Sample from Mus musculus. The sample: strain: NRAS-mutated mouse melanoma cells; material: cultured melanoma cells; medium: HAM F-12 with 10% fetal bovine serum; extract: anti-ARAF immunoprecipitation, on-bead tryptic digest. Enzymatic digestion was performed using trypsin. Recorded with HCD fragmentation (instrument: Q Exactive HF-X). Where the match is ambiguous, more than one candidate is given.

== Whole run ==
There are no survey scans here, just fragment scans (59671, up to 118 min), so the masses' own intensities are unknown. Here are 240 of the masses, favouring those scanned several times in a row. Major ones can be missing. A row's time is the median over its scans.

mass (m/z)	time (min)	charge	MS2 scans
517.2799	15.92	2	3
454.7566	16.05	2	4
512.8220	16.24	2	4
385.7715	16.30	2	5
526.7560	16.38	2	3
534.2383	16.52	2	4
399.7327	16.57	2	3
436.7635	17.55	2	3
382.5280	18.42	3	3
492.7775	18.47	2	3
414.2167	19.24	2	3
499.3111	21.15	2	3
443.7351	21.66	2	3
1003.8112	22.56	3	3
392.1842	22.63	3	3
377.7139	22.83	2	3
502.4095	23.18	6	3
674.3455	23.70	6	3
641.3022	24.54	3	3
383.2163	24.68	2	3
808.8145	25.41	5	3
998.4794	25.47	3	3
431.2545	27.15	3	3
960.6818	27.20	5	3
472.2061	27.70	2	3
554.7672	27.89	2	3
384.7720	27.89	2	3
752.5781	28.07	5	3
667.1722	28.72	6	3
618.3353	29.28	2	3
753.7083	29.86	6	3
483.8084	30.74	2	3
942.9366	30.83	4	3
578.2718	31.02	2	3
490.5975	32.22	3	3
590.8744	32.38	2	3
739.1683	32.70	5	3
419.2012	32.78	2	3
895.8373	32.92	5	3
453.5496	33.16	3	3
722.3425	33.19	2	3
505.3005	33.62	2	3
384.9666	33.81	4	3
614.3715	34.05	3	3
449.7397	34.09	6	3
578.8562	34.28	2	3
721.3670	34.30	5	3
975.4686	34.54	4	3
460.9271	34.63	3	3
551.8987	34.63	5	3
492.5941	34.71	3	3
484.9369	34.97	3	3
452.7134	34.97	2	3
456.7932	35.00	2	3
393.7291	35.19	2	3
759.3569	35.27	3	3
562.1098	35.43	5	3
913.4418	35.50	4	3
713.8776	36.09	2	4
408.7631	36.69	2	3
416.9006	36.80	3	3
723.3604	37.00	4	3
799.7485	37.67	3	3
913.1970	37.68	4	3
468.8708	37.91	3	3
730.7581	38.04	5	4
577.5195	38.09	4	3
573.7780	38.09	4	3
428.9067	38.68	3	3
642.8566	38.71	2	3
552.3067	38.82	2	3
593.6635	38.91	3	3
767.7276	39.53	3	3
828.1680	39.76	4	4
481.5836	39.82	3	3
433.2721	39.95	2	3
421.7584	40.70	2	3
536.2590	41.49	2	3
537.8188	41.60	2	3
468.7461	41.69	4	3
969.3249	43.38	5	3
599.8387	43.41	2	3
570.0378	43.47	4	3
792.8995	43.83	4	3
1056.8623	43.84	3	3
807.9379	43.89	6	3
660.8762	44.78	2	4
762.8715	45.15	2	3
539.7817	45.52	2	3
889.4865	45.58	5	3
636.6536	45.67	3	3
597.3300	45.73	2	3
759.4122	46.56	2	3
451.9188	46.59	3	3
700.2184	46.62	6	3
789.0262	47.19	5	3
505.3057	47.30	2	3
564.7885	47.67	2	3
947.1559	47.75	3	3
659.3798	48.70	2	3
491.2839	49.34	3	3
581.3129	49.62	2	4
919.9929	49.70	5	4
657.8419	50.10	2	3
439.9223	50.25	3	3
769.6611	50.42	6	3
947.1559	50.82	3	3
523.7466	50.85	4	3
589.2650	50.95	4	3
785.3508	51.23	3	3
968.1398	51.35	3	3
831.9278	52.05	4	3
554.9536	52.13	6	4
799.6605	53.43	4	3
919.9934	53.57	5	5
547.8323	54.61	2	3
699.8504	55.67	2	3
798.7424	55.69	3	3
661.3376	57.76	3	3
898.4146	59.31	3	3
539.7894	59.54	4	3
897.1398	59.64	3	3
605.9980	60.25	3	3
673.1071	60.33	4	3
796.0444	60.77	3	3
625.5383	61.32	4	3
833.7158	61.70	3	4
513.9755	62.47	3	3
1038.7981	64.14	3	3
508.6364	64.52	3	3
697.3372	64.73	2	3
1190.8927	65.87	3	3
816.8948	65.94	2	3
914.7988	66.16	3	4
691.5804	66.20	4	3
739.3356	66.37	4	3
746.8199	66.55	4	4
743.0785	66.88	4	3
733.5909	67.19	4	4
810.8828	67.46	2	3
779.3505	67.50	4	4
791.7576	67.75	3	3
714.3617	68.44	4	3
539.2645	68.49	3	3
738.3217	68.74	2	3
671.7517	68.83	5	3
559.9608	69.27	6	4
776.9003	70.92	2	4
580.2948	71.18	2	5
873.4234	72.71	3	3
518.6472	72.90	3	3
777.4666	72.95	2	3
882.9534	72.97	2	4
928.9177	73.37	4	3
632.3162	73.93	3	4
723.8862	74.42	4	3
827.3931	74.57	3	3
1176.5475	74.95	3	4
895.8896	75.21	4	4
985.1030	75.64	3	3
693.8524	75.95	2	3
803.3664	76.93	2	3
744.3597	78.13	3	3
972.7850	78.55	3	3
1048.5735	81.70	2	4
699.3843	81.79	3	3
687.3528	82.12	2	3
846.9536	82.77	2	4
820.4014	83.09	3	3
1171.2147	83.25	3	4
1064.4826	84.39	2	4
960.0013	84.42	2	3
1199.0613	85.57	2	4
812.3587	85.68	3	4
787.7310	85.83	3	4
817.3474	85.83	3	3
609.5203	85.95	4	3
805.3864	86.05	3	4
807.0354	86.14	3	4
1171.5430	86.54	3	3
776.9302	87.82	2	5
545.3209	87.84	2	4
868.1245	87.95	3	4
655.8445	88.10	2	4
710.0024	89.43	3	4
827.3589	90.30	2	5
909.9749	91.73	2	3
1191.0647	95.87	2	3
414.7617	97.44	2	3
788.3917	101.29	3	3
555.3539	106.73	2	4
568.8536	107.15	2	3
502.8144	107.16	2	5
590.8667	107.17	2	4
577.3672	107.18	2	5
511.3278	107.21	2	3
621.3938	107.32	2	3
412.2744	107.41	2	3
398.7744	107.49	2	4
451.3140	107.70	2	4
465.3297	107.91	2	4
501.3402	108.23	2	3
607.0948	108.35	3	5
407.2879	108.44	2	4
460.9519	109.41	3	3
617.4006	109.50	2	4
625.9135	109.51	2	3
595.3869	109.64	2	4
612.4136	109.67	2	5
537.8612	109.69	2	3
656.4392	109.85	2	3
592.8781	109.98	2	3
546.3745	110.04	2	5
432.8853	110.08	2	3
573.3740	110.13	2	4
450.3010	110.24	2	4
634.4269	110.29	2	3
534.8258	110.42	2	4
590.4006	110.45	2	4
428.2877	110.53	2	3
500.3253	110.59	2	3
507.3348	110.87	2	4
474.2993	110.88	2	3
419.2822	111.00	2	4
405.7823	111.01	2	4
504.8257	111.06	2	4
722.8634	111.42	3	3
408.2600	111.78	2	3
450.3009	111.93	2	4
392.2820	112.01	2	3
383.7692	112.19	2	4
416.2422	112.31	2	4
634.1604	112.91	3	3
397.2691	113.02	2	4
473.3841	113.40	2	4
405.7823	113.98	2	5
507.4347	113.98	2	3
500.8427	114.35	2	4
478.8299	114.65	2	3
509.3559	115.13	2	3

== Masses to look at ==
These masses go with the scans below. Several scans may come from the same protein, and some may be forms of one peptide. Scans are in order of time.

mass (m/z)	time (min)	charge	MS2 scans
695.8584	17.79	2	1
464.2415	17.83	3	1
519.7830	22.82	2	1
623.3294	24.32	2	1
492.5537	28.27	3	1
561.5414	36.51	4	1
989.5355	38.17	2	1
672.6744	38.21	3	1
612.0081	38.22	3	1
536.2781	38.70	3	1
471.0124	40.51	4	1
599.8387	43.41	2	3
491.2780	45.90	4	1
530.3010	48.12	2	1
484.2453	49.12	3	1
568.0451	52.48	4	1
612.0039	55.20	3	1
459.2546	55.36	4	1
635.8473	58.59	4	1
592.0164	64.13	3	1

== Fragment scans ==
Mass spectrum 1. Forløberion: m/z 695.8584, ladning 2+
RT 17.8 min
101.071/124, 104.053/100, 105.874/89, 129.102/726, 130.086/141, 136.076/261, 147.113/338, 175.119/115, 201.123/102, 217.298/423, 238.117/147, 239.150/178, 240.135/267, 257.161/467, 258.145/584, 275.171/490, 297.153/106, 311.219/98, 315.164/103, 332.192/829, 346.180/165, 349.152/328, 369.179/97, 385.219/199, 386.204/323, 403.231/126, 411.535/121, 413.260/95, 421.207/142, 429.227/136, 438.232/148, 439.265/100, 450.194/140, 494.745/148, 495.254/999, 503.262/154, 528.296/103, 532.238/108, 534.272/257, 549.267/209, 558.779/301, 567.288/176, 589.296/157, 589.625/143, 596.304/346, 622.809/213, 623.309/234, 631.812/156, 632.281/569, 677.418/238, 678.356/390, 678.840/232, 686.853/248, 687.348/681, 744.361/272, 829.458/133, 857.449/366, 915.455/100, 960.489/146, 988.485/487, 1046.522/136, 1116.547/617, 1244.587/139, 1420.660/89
Plausible peptides:
1. KQRDSEIMQQK (0.99)
Ions assigned:
m/z 101.071: immonium Q
m/z 104.053: immonium M
m/z 129.102: y1-H2O
m/z 130.086: y1-NH3
m/z 147.113: y1
m/z 239.150: b2-H2O
m/z 240.135: b2-NH3
m/z 257.161: b2
m/z 258.145: y2-NH3
m/z 275.171: y2
m/z 385.219: y3-H2O
m/z 386.204: y3-NH3
m/z 403.231: y3
m/z 413.260: b3
m/z 429.227: b7++
m/z 494.745: b8++
m/z 528.296: b4
m/z 534.272: y4
m/z 558.779: b9++
m/z 622.809: b10++
m/z 623.309: y10-NH3++
m/z 631.812: y10++
m/z 686.853: p-H2O++
m/z 687.348: p-NH3++
m/z 744.361: b6
m/z 829.458: a7
m/z 857.449: b7
m/z 960.489: a8
m/z 988.485: b8
m/z 1116.547: b9
m/z 1244.587: b10

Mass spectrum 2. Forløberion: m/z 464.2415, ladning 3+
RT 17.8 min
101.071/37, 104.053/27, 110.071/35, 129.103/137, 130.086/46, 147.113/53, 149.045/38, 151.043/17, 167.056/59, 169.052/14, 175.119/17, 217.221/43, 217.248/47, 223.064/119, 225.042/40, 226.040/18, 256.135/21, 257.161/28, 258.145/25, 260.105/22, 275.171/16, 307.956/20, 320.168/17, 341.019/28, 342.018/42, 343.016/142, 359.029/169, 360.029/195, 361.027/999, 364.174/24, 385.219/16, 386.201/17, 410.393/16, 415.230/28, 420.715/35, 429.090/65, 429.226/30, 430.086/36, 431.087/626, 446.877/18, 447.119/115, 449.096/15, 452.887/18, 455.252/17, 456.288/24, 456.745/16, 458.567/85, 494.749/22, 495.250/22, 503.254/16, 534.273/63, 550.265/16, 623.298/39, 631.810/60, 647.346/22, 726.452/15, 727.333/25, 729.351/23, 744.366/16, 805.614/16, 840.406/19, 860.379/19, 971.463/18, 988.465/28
The same neutral mass as scan 1, at another charge and at about the same time. Recurring here: that scan's b2, b6, b7++, b8++, y1, y2, y4 and y10++.
Plausible peptides:
1. KQRDSEIMQQK (0.99)
Ions assigned:
m/z 101.071: immonium Q
m/z 104.053: immonium M
m/z 129.103: y1-H2O
m/z 130.086: y1-NH3
m/z 147.113: y1
m/z 256.135: b4-NH3++
m/z 257.161: b2
m/z 258.145: y2-NH3
m/z 275.171: y2
m/z 364.174: b6-NH3++
m/z 385.219: y3-H2O
m/z 386.201: y3-NH3
m/z 420.715: b7-NH3++
m/z 429.226: b7++
m/z 458.567: p-NH3+++
m/z 494.749: b8++
m/z 495.250: b8++ 13C
m/z 534.273: y4
m/z 550.265: b9-NH3++
m/z 623.298: y10-NH3++
m/z 631.810: y10++
m/z 647.346: y5
m/z 727.333: b6-NH3
m/z 744.366: b6
m/z 840.406: b7-NH3
m/z 971.463: b8-NH3

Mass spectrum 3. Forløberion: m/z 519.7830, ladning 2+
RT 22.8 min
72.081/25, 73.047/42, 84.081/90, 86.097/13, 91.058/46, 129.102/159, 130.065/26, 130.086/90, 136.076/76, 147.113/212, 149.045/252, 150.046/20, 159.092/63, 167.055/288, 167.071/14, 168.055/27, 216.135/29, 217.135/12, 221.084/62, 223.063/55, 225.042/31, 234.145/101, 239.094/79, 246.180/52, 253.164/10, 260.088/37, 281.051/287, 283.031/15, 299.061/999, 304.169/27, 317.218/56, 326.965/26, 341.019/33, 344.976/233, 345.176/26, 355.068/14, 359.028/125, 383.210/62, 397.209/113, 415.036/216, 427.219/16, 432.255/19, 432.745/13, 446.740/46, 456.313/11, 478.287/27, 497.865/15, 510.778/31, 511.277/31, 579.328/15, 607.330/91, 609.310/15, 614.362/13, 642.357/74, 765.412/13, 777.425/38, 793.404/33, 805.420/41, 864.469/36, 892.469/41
Plausible peptides:
1. LRDVSAYSK (0.60)
Ions assigned:
m/z 72.081: immonium V
m/z 84.081: immonium K-NH3
m/z 86.097: immonium L/I
m/z 129.102: y1-H2O
m/z 130.086: y1-NH3
m/z 136.076: immonium Y
m/z 147.113: y1
m/z 216.135: y2-H2O
m/z 234.145: y2
m/z 253.164: b2-NH3
m/z 397.209: y3
m/z 510.778: p-H2O++
m/z 511.277: p-H2O++ 13C
m/z 614.362: a6
m/z 642.357: b6
m/z 777.425: a7
m/z 805.420: b7

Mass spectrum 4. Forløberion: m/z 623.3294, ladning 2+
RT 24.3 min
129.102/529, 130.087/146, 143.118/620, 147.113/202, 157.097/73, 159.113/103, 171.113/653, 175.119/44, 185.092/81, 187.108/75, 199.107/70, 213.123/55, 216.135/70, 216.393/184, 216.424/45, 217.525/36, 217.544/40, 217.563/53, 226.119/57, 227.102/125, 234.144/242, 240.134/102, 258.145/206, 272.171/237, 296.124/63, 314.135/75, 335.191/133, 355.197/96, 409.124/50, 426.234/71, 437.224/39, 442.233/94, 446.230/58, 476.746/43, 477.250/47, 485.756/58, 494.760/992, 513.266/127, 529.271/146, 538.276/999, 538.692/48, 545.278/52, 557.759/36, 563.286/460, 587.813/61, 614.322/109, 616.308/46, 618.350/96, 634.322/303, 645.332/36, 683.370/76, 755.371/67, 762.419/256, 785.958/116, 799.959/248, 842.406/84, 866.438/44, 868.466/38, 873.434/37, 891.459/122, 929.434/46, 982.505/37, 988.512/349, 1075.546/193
Plausible peptides:
1. AVSPEKAPMTSK (0.99)
Ions assigned:
m/z 129.102: y1-H2O
m/z 130.087: y1-NH3
m/z 143.118: a2
m/z 147.113: y1
m/z 157.097: int(SP-CO)
m/z 159.113: int(VS-CO)
m/z 171.113: b2
m/z 185.092: int(SP)
m/z 187.108: int(VS)
m/z 199.107: int(PE-CO)
m/z 216.135: y2-H2O
m/z 227.102: int(PE)
m/z 234.144: y2
m/z 240.134: b3-H2O
m/z 258.145: b3
m/z 296.124: int(SPE-H2O)
m/z 314.135: int(SPE)
m/z 335.191: y3
m/z 355.197: b4
m/z 426.234: int(PEKA)
m/z 437.224: y8-H2O++
m/z 442.233: int(SPEK)
m/z 446.230: y8++
m/z 485.756: y9-H2O++
m/z 494.760: y9++
m/z 529.271: y10-H2O++
m/z 538.276: y10++
m/z 545.278: y5-H2O
m/z 563.286: y5
m/z 587.813: y11++
m/z 614.322: p-H2O++
m/z 616.308: y6-H2O
m/z 634.322: y6
m/z 683.370: b7
m/z 762.419: y7
m/z 891.459: y8
m/z 988.512: y9
m/z 1075.546: y10

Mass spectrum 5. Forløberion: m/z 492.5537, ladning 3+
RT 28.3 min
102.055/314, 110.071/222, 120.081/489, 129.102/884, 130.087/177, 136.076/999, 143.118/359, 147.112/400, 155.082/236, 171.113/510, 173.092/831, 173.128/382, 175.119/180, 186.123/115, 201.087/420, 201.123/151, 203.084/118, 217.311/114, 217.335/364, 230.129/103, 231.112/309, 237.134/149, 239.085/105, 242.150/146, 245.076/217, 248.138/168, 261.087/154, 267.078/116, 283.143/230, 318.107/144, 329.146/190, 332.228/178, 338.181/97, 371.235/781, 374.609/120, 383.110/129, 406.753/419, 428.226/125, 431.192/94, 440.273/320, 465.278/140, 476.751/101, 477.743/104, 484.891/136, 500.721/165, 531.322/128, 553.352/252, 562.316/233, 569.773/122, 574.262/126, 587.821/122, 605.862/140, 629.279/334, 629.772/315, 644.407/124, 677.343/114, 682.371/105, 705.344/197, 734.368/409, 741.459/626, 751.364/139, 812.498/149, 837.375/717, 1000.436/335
Plausible peptides: no reliable match

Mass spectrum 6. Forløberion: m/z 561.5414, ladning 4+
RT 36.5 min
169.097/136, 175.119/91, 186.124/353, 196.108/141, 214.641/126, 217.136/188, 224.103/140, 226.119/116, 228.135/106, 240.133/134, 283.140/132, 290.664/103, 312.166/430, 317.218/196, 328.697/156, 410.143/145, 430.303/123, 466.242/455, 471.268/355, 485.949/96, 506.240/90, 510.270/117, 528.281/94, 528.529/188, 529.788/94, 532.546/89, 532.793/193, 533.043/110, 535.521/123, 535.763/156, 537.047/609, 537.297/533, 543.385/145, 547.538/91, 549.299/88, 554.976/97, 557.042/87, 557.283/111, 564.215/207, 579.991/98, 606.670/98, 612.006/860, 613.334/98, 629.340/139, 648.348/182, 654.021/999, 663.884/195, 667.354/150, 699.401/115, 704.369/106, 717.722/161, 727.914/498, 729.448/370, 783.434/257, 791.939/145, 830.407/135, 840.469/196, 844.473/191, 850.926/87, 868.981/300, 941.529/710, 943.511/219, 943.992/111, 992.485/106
Plausible peptides:
1. GKGS(ph)PGPQGAKEKPDGELLGIK (0.98)
Ions assigned:
m/z 169.097: b2-NH3
m/z 186.124: b2
m/z 226.119: b3-NH3
m/z 283.140: int(GPQ)
m/z 312.166: b4-H3PO4
m/z 317.218: y3
m/z 410.143: b4
m/z 430.303: y4
m/z 466.242: b6-H3PO4
m/z 471.268: y9++
m/z 537.047: p-H3PO4++++
m/z 537.297: p-H3PO4++++ 13C
m/z 543.385: y5
m/z 557.042: p-H2O++++
m/z 557.283: p-NH3++++
m/z 564.215: b6
m/z 612.006: y18+++
m/z 663.884: y12++
m/z 699.401: y13++
m/z 727.914: y14++
m/z 729.448: y7
m/z 783.434: y15-NH3++
m/z 791.939: y15++
m/z 840.469: y16++
m/z 844.473: y8
m/z 868.981: y17++
m/z 941.529: y9
m/z 992.485: b20++

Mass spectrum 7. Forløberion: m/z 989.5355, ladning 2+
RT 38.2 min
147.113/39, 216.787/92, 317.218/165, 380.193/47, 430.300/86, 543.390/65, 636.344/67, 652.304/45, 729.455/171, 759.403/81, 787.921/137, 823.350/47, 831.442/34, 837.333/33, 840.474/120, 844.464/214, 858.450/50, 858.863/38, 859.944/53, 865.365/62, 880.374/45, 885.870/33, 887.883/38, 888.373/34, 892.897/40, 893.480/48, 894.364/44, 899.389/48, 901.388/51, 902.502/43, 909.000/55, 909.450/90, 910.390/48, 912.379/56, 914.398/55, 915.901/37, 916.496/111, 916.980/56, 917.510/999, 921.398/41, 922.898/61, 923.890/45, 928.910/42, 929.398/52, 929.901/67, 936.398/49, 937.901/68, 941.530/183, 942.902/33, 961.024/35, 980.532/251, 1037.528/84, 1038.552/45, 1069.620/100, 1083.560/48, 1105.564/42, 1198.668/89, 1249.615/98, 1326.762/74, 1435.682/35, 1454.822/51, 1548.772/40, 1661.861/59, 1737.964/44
Compared with scan 6, this peptide measures about 265.08 Da lighter. Shared peaks include scan 6's y3, y4, y5, y7, y8, y9 and y16++. Shifted by that mass, divided by the ion's charge: scan 6's b20++ to 859.944 (b18++ here).
Plausible peptides:
1. GSPGPQGAKEKPDGELLGIK (0.99)
Ions assigned:
m/z 147.113: y1
m/z 317.218: y3
m/z 380.193: int(PGPQ)
m/z 430.300: y4
m/z 543.390: y5
m/z 652.304: b8
m/z 729.455: y7
m/z 831.442: b17++
m/z 840.474: y16++
m/z 844.464: y8
m/z 859.944: b18++
m/z 909.000: y18-NH3++
m/z 909.450: b10
m/z 916.496: b19++
m/z 917.510: y18++
m/z 941.530: y9
m/z 961.024: y19++
m/z 980.532: p-H2O++
m/z 1037.528: b11
m/z 1069.620: y10
m/z 1198.668: y11
m/z 1249.615: b13
m/z 1326.762: y12
m/z 1435.682: b15
m/z 1454.822: y14
m/z 1548.772: b16
m/z 1661.861: b17

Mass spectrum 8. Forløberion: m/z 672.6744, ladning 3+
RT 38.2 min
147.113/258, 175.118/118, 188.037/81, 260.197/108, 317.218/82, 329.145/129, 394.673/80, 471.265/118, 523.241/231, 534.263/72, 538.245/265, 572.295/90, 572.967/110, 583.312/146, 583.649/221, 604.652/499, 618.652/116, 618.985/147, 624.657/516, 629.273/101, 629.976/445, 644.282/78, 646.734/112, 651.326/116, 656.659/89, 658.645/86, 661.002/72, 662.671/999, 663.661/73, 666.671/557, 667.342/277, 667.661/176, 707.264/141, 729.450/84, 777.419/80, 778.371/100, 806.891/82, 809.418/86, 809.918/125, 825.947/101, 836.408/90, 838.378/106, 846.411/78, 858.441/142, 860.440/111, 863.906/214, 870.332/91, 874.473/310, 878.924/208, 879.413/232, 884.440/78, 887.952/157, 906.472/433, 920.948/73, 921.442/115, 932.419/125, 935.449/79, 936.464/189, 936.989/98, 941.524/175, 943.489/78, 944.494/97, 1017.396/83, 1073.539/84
Plausible peptides:
1. GSPGPQGAKEKPDGELLGIK with a calcium ion in place of two protons (+37.947 Da); the site is not settled (0.40)
Ions assigned:
m/z 147.113: y1
m/z 260.197: y2
m/z 317.218: y3
m/z 471.265: y9++
m/z 538.245: b11++
m/z 624.657: y18+++
m/z 644.282: b13++
m/z 666.671: p-H2O+++
m/z 729.450: y7
m/z 878.924: b18++
m/z 887.952: y17++
m/z 935.449: b19++
m/z 936.464: y18++
m/z 941.524: y9

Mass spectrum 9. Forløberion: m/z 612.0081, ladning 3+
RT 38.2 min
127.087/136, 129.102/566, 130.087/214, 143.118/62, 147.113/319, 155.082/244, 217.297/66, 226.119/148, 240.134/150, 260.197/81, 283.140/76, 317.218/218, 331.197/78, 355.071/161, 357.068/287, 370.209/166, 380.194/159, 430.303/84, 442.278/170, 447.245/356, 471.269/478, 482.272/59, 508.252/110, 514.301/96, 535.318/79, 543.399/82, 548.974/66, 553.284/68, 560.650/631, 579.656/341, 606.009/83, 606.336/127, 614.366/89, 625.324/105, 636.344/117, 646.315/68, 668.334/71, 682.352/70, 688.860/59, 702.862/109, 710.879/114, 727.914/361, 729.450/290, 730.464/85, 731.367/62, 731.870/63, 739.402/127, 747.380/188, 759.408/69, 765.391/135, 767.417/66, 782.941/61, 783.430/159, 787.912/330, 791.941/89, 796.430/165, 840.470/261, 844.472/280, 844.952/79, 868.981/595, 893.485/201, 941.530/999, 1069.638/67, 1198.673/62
Relative to scan 7, this peptide measures about 144.05 Da lighter. Recurring here: scan 7's y1, y3, y4, y7, y8, y9, y11 and y16++. Shifted by that mass, divided by the ion's charge: scan 7's b8 to 508.252 (b6 here), b10 to 765.391 (b8 here), b11 to 893.485 (b9 here), b17++ to 759.408 (b15++ here), b18++ to 787.912 (b16++ here).
Plausible peptides:
1. PGPQGAKEKPDGELLGIK (0.99)
Ions assigned:
m/z 127.087: a2
m/z 129.102: y1-H2O
m/z 130.087: y1-NH3
m/z 147.113: y1
m/z 155.082: b2
m/z 226.119: int(PQ)
m/z 260.197: y2
m/z 283.140: int(GPQ)
m/z 317.218: y3
m/z 380.194: b4
m/z 430.303: y4
m/z 447.245: b9++
m/z 471.269: y9++
m/z 482.272: int(PQGAK)
m/z 508.252: b6
m/z 535.318: y10++
m/z 553.284: b11++
m/z 560.650: y16+++
m/z 579.656: y17+++
m/z 606.009: p-H2O+++
m/z 606.336: p-NH3+++
m/z 625.324: int(PDGELL)
m/z 636.344: b7
m/z 646.315: b13++
m/z 702.862: b14++
m/z 727.914: y14++
m/z 729.450: y7
m/z 747.380: b8-H2O
m/z 759.408: b15++
m/z 765.391: b8
m/z 782.941: y15-H2O++
m/z 783.430: y15-NH3++
m/z 787.912: b16++
m/z 791.941: y15++
m/z 840.470: y16++
m/z 844.472: y8
m/z 868.981: y17++
m/z 893.485: b9
m/z 941.530: y9
m/z 1198.673: y11

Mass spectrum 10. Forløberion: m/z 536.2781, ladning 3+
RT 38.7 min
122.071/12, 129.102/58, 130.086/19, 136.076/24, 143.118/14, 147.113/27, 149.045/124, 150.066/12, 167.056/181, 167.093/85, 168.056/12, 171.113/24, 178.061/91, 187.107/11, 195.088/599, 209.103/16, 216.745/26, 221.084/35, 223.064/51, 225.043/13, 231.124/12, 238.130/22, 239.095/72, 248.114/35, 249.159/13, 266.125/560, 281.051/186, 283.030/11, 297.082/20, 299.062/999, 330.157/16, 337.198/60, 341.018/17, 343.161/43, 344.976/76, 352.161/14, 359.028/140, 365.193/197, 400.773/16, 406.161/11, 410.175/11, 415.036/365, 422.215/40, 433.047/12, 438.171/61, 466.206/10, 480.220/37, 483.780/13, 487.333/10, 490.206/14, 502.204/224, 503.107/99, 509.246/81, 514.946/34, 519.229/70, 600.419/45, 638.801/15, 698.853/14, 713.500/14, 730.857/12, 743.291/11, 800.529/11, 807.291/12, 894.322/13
Plausible peptides:
1. RM(ox)GESDDSILRLAK (0.90)
Ions assigned:
m/z 129.102: y1-H2O
m/z 130.086: y1-NH3
m/z 147.113: y1
m/z 400.773: y7++
m/z 487.333: y4
m/z 490.206: b4
m/z 514.946: p-CH4SO+++
m/z 600.419: y5
m/z 638.801: b11++
m/z 713.500: y6
m/z 730.857: b13++
m/z 743.291: b7-CH4SO
m/z 800.529: y7
m/z 807.291: b7
m/z 894.322: b8

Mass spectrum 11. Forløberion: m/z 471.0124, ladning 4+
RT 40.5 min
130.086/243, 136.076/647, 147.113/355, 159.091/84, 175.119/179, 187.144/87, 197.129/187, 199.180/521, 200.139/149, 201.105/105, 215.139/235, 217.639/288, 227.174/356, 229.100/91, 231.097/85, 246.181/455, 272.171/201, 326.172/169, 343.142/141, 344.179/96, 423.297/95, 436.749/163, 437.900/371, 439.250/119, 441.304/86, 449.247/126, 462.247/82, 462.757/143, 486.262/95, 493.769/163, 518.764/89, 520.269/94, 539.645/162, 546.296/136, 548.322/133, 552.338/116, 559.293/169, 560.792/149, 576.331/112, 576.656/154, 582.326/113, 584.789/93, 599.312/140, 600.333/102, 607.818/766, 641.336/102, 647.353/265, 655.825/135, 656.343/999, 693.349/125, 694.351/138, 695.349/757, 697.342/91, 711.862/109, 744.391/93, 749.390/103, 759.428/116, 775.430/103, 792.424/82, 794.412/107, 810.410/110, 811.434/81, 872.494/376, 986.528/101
Plausible peptides:
1. ILLTEPPMNPTKNREK (0.99)
Ions assigned:
m/z 130.086: y1-NH3
m/z 147.113: y1
m/z 187.144: int(LT-CO)
m/z 197.129: int(LT-H2O)
m/z 199.180: a2
m/z 201.105: int(PM-CO)
m/z 215.139: int(LT)
m/z 227.174: b2
m/z 229.100: int(PM)
m/z 231.097: int(TE)
m/z 326.172: int(LTE-H2O)
m/z 343.142: int(PMN)
m/z 344.179: int(LTE)
m/z 423.297: b4-H2O
m/z 436.749: y7++
m/z 437.900: y11+++
m/z 441.304: b4
m/z 493.769: y8++
m/z 546.296: y4
m/z 552.338: b5-H2O
m/z 559.293: y9++
m/z 599.312: y10-NH3++
m/z 607.818: y10++
m/z 656.343: y11++
m/z 711.862: y12-H2O++
m/z 775.430: y6
m/z 872.494: y7
m/z 986.528: y8

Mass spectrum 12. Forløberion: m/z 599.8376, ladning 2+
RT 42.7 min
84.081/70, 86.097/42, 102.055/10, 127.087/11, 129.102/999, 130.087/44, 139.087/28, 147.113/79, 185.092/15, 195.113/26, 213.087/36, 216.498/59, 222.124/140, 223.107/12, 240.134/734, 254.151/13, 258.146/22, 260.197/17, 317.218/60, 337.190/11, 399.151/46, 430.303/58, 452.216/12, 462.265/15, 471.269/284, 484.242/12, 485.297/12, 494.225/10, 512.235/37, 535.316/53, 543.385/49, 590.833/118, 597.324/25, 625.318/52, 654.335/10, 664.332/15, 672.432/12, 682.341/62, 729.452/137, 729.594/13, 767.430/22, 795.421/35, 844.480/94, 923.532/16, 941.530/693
Against scan 9, the neutral mass is about 635.34 Da lighter. The peaks in common include that scan's y2, y3, y4, y7, y8, y9, y9++ and y10++. Shifted by that mass: that scan's b9 to 258.146 (b2 here).
Plausible peptides:
1. EKPDGELLGIK (0.99)
Ions assigned:
m/z 84.081: immonium K-NH3
m/z 86.097: immonium L/I
m/z 102.055: a1
m/z 129.102: y1-H2O
m/z 130.087: y1-NH3
m/z 147.113: y1
m/z 185.092: int(PD-CO)
m/z 213.087: int(PD)
m/z 240.134: b2-H2O
m/z 258.146: b2
m/z 260.197: y2
m/z 317.218: y3
m/z 337.190: b3-H2O
m/z 399.151: int(PDGE)
m/z 430.303: y4
m/z 452.216: b4-H2O
m/z 462.265: y9-H2O++
m/z 471.269: y9++
m/z 512.235: int(PDGEL)
m/z 535.316: y10++
m/z 543.385: y5
m/z 590.833: p-H2O++
m/z 625.318: int(PDGELL)
m/z 672.432: y6
m/z 729.452: y7
m/z 844.480: y8
m/z 941.530: y9

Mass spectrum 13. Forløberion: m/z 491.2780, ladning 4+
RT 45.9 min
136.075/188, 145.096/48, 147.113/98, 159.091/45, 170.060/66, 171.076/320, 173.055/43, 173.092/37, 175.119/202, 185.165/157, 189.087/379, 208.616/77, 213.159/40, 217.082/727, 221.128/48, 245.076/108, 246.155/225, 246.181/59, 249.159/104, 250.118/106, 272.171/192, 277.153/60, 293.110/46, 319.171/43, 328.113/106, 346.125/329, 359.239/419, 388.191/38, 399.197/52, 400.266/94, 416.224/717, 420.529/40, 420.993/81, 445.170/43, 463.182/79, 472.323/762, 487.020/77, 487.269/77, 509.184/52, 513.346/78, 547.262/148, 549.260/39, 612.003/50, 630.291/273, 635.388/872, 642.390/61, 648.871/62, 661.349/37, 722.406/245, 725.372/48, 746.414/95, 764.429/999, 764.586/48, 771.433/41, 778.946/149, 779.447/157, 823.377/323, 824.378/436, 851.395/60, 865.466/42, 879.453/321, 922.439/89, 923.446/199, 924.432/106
Plausible peptides:
1. KNYIFLRNAAEELKPR (0.90)
Ions assigned:
m/z 136.075: immonium Y
m/z 175.119: y1
m/z 272.171: y2
m/z 400.266: y3
m/z 487.020: p-NH3++++
m/z 487.269: p-NH3++++ 13C
m/z 513.346: y4
m/z 612.003: y15+++
m/z 642.390: y5
m/z 648.871: y11++
m/z 722.406: y12++
m/z 725.372: b12++
m/z 771.433: y6
m/z 778.946: y13++
m/z 779.447: b6
Probably mixed in: TDEYLLAR (2+), giving b2 217.082, y2 246.155, b3 346.125, y3 359.239, y4 472.323, b4 509.184, y5 635.388, y6 764.429, y7 879.453

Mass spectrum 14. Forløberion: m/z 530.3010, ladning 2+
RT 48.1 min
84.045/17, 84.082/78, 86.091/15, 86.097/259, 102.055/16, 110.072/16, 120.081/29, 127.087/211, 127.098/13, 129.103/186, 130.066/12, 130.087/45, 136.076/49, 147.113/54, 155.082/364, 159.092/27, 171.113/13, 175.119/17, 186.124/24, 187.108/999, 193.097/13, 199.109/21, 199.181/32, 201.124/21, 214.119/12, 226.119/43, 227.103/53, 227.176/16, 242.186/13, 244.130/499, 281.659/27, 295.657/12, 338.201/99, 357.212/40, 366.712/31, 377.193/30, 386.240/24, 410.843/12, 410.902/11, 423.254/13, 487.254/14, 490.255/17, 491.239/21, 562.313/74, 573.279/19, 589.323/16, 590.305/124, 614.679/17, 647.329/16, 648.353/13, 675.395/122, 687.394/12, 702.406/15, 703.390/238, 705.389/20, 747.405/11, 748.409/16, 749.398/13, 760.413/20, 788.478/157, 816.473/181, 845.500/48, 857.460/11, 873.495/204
Plausible peptides:
1. GYRNVIIGPA (0.99)
Ions assigned:
m/z 86.097: immonium L/I
m/z 127.087: int(GP-CO)
m/z 136.076: immonium Y
m/z 155.082: int(GP)
m/z 171.113: int(IG)
m/z 186.124: int(NV-CO)
m/z 187.108: y2
m/z 193.097: a2
m/z 199.181: int(II-CO)
m/z 214.119: int(NV)
m/z 226.119: y3-H2O
m/z 227.176: int(II)
m/z 244.130: y3
m/z 295.657: b5++
m/z 357.212: y4
m/z 377.193: b3
m/z 491.239: b4
m/z 562.313: a5
m/z 573.279: b5-NH3
m/z 590.305: b5
m/z 675.395: a6
m/z 703.390: b6
m/z 788.478: a7
m/z 816.473: b7
m/z 845.500: a8
m/z 873.495: b8

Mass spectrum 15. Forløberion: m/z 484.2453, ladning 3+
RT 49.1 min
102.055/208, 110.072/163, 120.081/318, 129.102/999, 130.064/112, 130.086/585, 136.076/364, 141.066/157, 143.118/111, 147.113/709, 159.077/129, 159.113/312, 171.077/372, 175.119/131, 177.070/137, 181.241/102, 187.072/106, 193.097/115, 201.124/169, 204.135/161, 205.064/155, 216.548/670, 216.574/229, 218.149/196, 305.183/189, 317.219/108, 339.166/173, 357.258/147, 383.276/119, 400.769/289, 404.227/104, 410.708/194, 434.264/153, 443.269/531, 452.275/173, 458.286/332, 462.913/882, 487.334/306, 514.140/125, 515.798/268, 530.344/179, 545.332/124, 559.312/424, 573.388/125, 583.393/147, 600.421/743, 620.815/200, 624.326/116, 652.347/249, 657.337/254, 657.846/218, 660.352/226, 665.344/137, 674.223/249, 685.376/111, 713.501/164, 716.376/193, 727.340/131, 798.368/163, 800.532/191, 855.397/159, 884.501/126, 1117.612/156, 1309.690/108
Relative to scan 10, this peptide measures about 156.10 Da lighter. Recurring here: that scan's y1, y4, y5, y6, y7 and y7++.
Plausible peptides:
1. M(ox)GESDDSILRLAK (0.99)
Ions assigned:
m/z 102.055: immonium E
m/z 129.102: y1-H2O
m/z 130.086: y1-NH3
m/z 141.066: b2-CH4SO
m/z 147.113: y1
m/z 177.070: a2
m/z 201.124: y2-NH3
m/z 205.064: b2
m/z 218.149: y2
m/z 357.258: y6++
m/z 383.276: int(ILR)
m/z 400.769: y7++
m/z 458.286: y8++
m/z 462.913: p-CH4SO+++
m/z 487.334: y4
m/z 515.798: y9++
m/z 559.312: y10++
m/z 583.393: y5-NH3
m/z 600.421: y5
m/z 652.347: y12++
m/z 674.223: b7-CH4SO
m/z 713.501: y6
m/z 800.532: y7
m/z 1117.612: y10

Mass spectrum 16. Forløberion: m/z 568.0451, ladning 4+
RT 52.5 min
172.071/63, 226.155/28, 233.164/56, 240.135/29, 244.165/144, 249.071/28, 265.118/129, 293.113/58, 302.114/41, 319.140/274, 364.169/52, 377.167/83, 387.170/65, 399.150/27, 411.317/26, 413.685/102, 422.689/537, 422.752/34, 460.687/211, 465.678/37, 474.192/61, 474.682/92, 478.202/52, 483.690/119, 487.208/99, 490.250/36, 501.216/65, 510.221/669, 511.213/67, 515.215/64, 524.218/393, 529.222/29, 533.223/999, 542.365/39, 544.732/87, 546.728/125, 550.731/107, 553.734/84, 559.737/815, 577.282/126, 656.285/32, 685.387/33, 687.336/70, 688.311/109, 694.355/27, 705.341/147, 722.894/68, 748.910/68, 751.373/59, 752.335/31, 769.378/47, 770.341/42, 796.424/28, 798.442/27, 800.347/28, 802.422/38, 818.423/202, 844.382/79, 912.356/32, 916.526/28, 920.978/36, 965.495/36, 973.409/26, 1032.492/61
Plausible peptides:
1. EKPDGELLGIKLESGEQSDPK (0.60)
Ions assigned:
m/z 226.155: y2-H2O
m/z 240.135: b2-H2O
m/z 244.165: y2
m/z 510.221: b5-NH3
m/z 656.285: b6
m/z 694.355: y13++
m/z 751.373: b7-H2O
m/z 752.335: b7-NH3
m/z 769.378: b7
m/z 798.442: y15-H2O++

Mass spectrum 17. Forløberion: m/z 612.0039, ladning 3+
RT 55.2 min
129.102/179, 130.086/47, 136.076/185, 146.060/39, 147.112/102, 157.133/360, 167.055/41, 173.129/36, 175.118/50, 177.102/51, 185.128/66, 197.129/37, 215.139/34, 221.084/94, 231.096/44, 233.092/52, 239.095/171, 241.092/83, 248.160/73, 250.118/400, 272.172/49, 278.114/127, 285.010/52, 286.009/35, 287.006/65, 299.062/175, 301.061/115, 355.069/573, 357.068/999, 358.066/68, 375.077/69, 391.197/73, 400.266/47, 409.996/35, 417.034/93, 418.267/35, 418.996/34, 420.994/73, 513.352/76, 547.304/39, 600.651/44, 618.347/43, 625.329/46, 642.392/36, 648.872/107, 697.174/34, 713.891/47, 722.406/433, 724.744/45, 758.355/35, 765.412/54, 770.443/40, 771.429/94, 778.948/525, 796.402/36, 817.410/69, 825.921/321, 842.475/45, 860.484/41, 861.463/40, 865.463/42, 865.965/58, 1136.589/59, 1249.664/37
Against scan 13, the neutral mass is about 128.09 Da lighter. Shared peaks include scan 13's y2, y3, y4, y5, y6, y11++, y12++ and y13++.
Plausible peptides:
1. NYIFLRNAAEELKPR (0.99)
Ions assigned:
m/z 136.076: immonium Y
m/z 175.118: y1
m/z 250.118: a2
m/z 272.172: y2
m/z 278.114: b2
m/z 391.197: b3
m/z 400.266: y3
m/z 513.352: y4
m/z 642.392: y5
m/z 648.872: y11++
m/z 713.891: y12-NH3++
m/z 722.406: y12++
m/z 771.429: y6
m/z 778.948: y13++
m/z 842.475: y7
m/z 860.484: y14++
Probably mixed in: AIGNTELENKFAEGITK (3+), giving y1 147.112, b2 185.128, y2 248.160, y4 418.267, y6 618.347, y7 765.412, y10 1136.589

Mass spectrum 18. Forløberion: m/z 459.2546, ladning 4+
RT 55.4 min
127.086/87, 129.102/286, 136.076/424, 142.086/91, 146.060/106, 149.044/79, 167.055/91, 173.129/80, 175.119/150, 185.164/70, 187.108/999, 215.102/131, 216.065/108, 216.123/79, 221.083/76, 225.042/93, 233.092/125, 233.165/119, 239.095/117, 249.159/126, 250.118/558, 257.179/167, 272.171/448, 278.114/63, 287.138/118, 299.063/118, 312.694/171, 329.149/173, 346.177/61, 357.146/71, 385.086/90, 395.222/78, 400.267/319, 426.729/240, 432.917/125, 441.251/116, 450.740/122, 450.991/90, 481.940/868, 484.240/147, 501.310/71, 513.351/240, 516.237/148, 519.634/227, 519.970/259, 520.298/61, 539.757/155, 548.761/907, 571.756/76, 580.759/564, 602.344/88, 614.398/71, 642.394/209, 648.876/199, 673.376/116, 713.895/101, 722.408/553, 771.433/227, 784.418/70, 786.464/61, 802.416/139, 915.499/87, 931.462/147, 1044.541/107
Same neutral mass as scan 17, in a different charge state and at about the same time. Recurring here: that scan's y1, y2, y3, y4, y5, y6, y11++ and y12++.
Plausible peptides:
1. NYIFLRNAAEELKPR (0.99)
Ions assigned:
m/z 136.076: immonium Y
m/z 175.119: y1
m/z 250.118: a2
m/z 257.179: y4++
m/z 272.171: y2
m/z 278.114: b2
m/z 312.694: y5-H2O++
m/z 395.222: y10+++
m/z 400.267: y3
m/z 432.917: y11+++
m/z 481.940: y12+++
m/z 513.351: y4
m/z 519.634: y13+++
m/z 519.970: y13+++ 13C
m/z 642.394: y5
m/z 648.876: y11++
m/z 713.895: y12-NH3++
m/z 722.408: y12++
m/z 771.433: y6

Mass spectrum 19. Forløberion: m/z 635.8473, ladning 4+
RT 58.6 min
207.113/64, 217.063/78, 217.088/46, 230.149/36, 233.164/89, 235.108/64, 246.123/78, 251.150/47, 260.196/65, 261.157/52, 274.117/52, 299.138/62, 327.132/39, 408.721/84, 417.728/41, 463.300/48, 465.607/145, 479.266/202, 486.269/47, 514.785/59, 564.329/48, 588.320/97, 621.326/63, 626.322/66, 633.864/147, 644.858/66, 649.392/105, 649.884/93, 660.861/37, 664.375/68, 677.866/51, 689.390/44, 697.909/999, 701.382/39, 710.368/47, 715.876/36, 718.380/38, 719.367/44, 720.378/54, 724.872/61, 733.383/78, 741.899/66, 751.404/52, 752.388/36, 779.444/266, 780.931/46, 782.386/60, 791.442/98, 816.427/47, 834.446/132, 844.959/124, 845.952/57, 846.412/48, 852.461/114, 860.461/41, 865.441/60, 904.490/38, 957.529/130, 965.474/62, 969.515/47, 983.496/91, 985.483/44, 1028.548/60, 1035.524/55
Plausible peptides:
1. HIVLSGGSTMYPGLPSRLERELK (0.90)
Ions assigned:
m/z 251.150: b2
m/z 260.196: y2
m/z 417.728: b9-H2O++
m/z 463.300: b4
m/z 465.607: y12+++
m/z 486.269: int(SRLE)
m/z 564.329: y9++
m/z 664.375: b7
m/z 689.390: y12-NH3++
m/z 697.909: y12++
m/z 751.404: b8
m/z 779.444: y13++
m/z 834.446: b9-H2O
m/z 844.959: y14++
m/z 852.461: b9
m/z 965.474: b10-H2O
m/z 983.496: b10

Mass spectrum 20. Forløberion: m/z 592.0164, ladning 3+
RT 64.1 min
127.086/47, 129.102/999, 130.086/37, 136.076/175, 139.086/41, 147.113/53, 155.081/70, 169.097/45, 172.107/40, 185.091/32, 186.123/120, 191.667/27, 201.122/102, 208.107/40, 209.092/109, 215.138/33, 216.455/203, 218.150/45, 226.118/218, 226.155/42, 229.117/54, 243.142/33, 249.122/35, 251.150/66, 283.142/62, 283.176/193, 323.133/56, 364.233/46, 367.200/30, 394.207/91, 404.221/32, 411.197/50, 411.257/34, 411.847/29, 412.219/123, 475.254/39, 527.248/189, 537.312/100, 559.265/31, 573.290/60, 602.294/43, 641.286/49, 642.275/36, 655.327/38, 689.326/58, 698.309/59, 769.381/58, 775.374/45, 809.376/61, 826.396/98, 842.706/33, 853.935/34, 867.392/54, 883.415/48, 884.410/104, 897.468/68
Plausible peptides: unknown

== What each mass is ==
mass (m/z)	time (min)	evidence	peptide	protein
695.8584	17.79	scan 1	KQRDSEIMQQK	Serf2 (or a close relative)
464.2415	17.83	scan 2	KQRDSEIMQQK	Serf2 (or a close relative)
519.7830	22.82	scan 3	LRDVSAYSK (uncertain)	-
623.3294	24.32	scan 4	AVSPEKAPMTSK	Tcof1
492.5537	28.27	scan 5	unassigned	-
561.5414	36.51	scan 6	GKGS(ph)PGPQGAKEKPDGELLGIK	Tcof1
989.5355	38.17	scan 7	GSPGPQGAKEKPDGELLGIK	Tcof1
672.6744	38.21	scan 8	GSPGPQGAKEKPDGELLGIK and a calcium ion in place of two protons (+37.947 Da), position not fixed by the fragments (only a guess)	Tcof1, if the peptide is right
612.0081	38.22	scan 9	PGPQGAKEKPDGELLGIK	Tcof1
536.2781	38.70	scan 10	RM(ox)GESDDSILRLAK	Rps21
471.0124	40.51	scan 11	ILLTEPPMNPTKNREK	Actr2
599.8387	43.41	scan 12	EKPDGELLGIK	Tcof1
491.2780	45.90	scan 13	KNYIFLRNAAEELKPR	Rae1
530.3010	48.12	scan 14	GYRNVIIGPA	Tgm2
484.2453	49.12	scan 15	M(ox)GESDDSILRLAK	Rps21
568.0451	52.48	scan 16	EKPDGELLGIKLESGEQSDPK (uncertain)	Tcof1, if the peptide is right
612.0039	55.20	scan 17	NYIFLRNAAEELKPR	Rae1
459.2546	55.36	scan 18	NYIFLRNAAEELKPR	Rae1
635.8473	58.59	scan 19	HIVLSGGSTMYPGLPSRLERELK	Actr2
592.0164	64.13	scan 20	unassigned	-

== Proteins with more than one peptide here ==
- Scans 4, 6, 7, 9 and 12: 5 peptides of Treacle protein (Tcof1, O08784). These scans cover residues 1214-1225 and 1239-1260 of its 1320 residues. Scans 8 and 16 may belong here too.
- Scans 10 and 15: 2 peptides of Small ribosomal subunit protein eS21 (Rps21, Q9CQR2). These scans cover residues 61-74 of its 83 residues.
- Scans 11 and 19: 2 peptides of Actin-related protein 2 (Actr2, P61161). These scans cover residues 107-122 and 300-322 of its 394 residues.
- Scans 13, 17 and 18: 2 peptides of mRNA export factor (Rae1, Q8C570). These scans cover residues 350-365 of its 368 residues.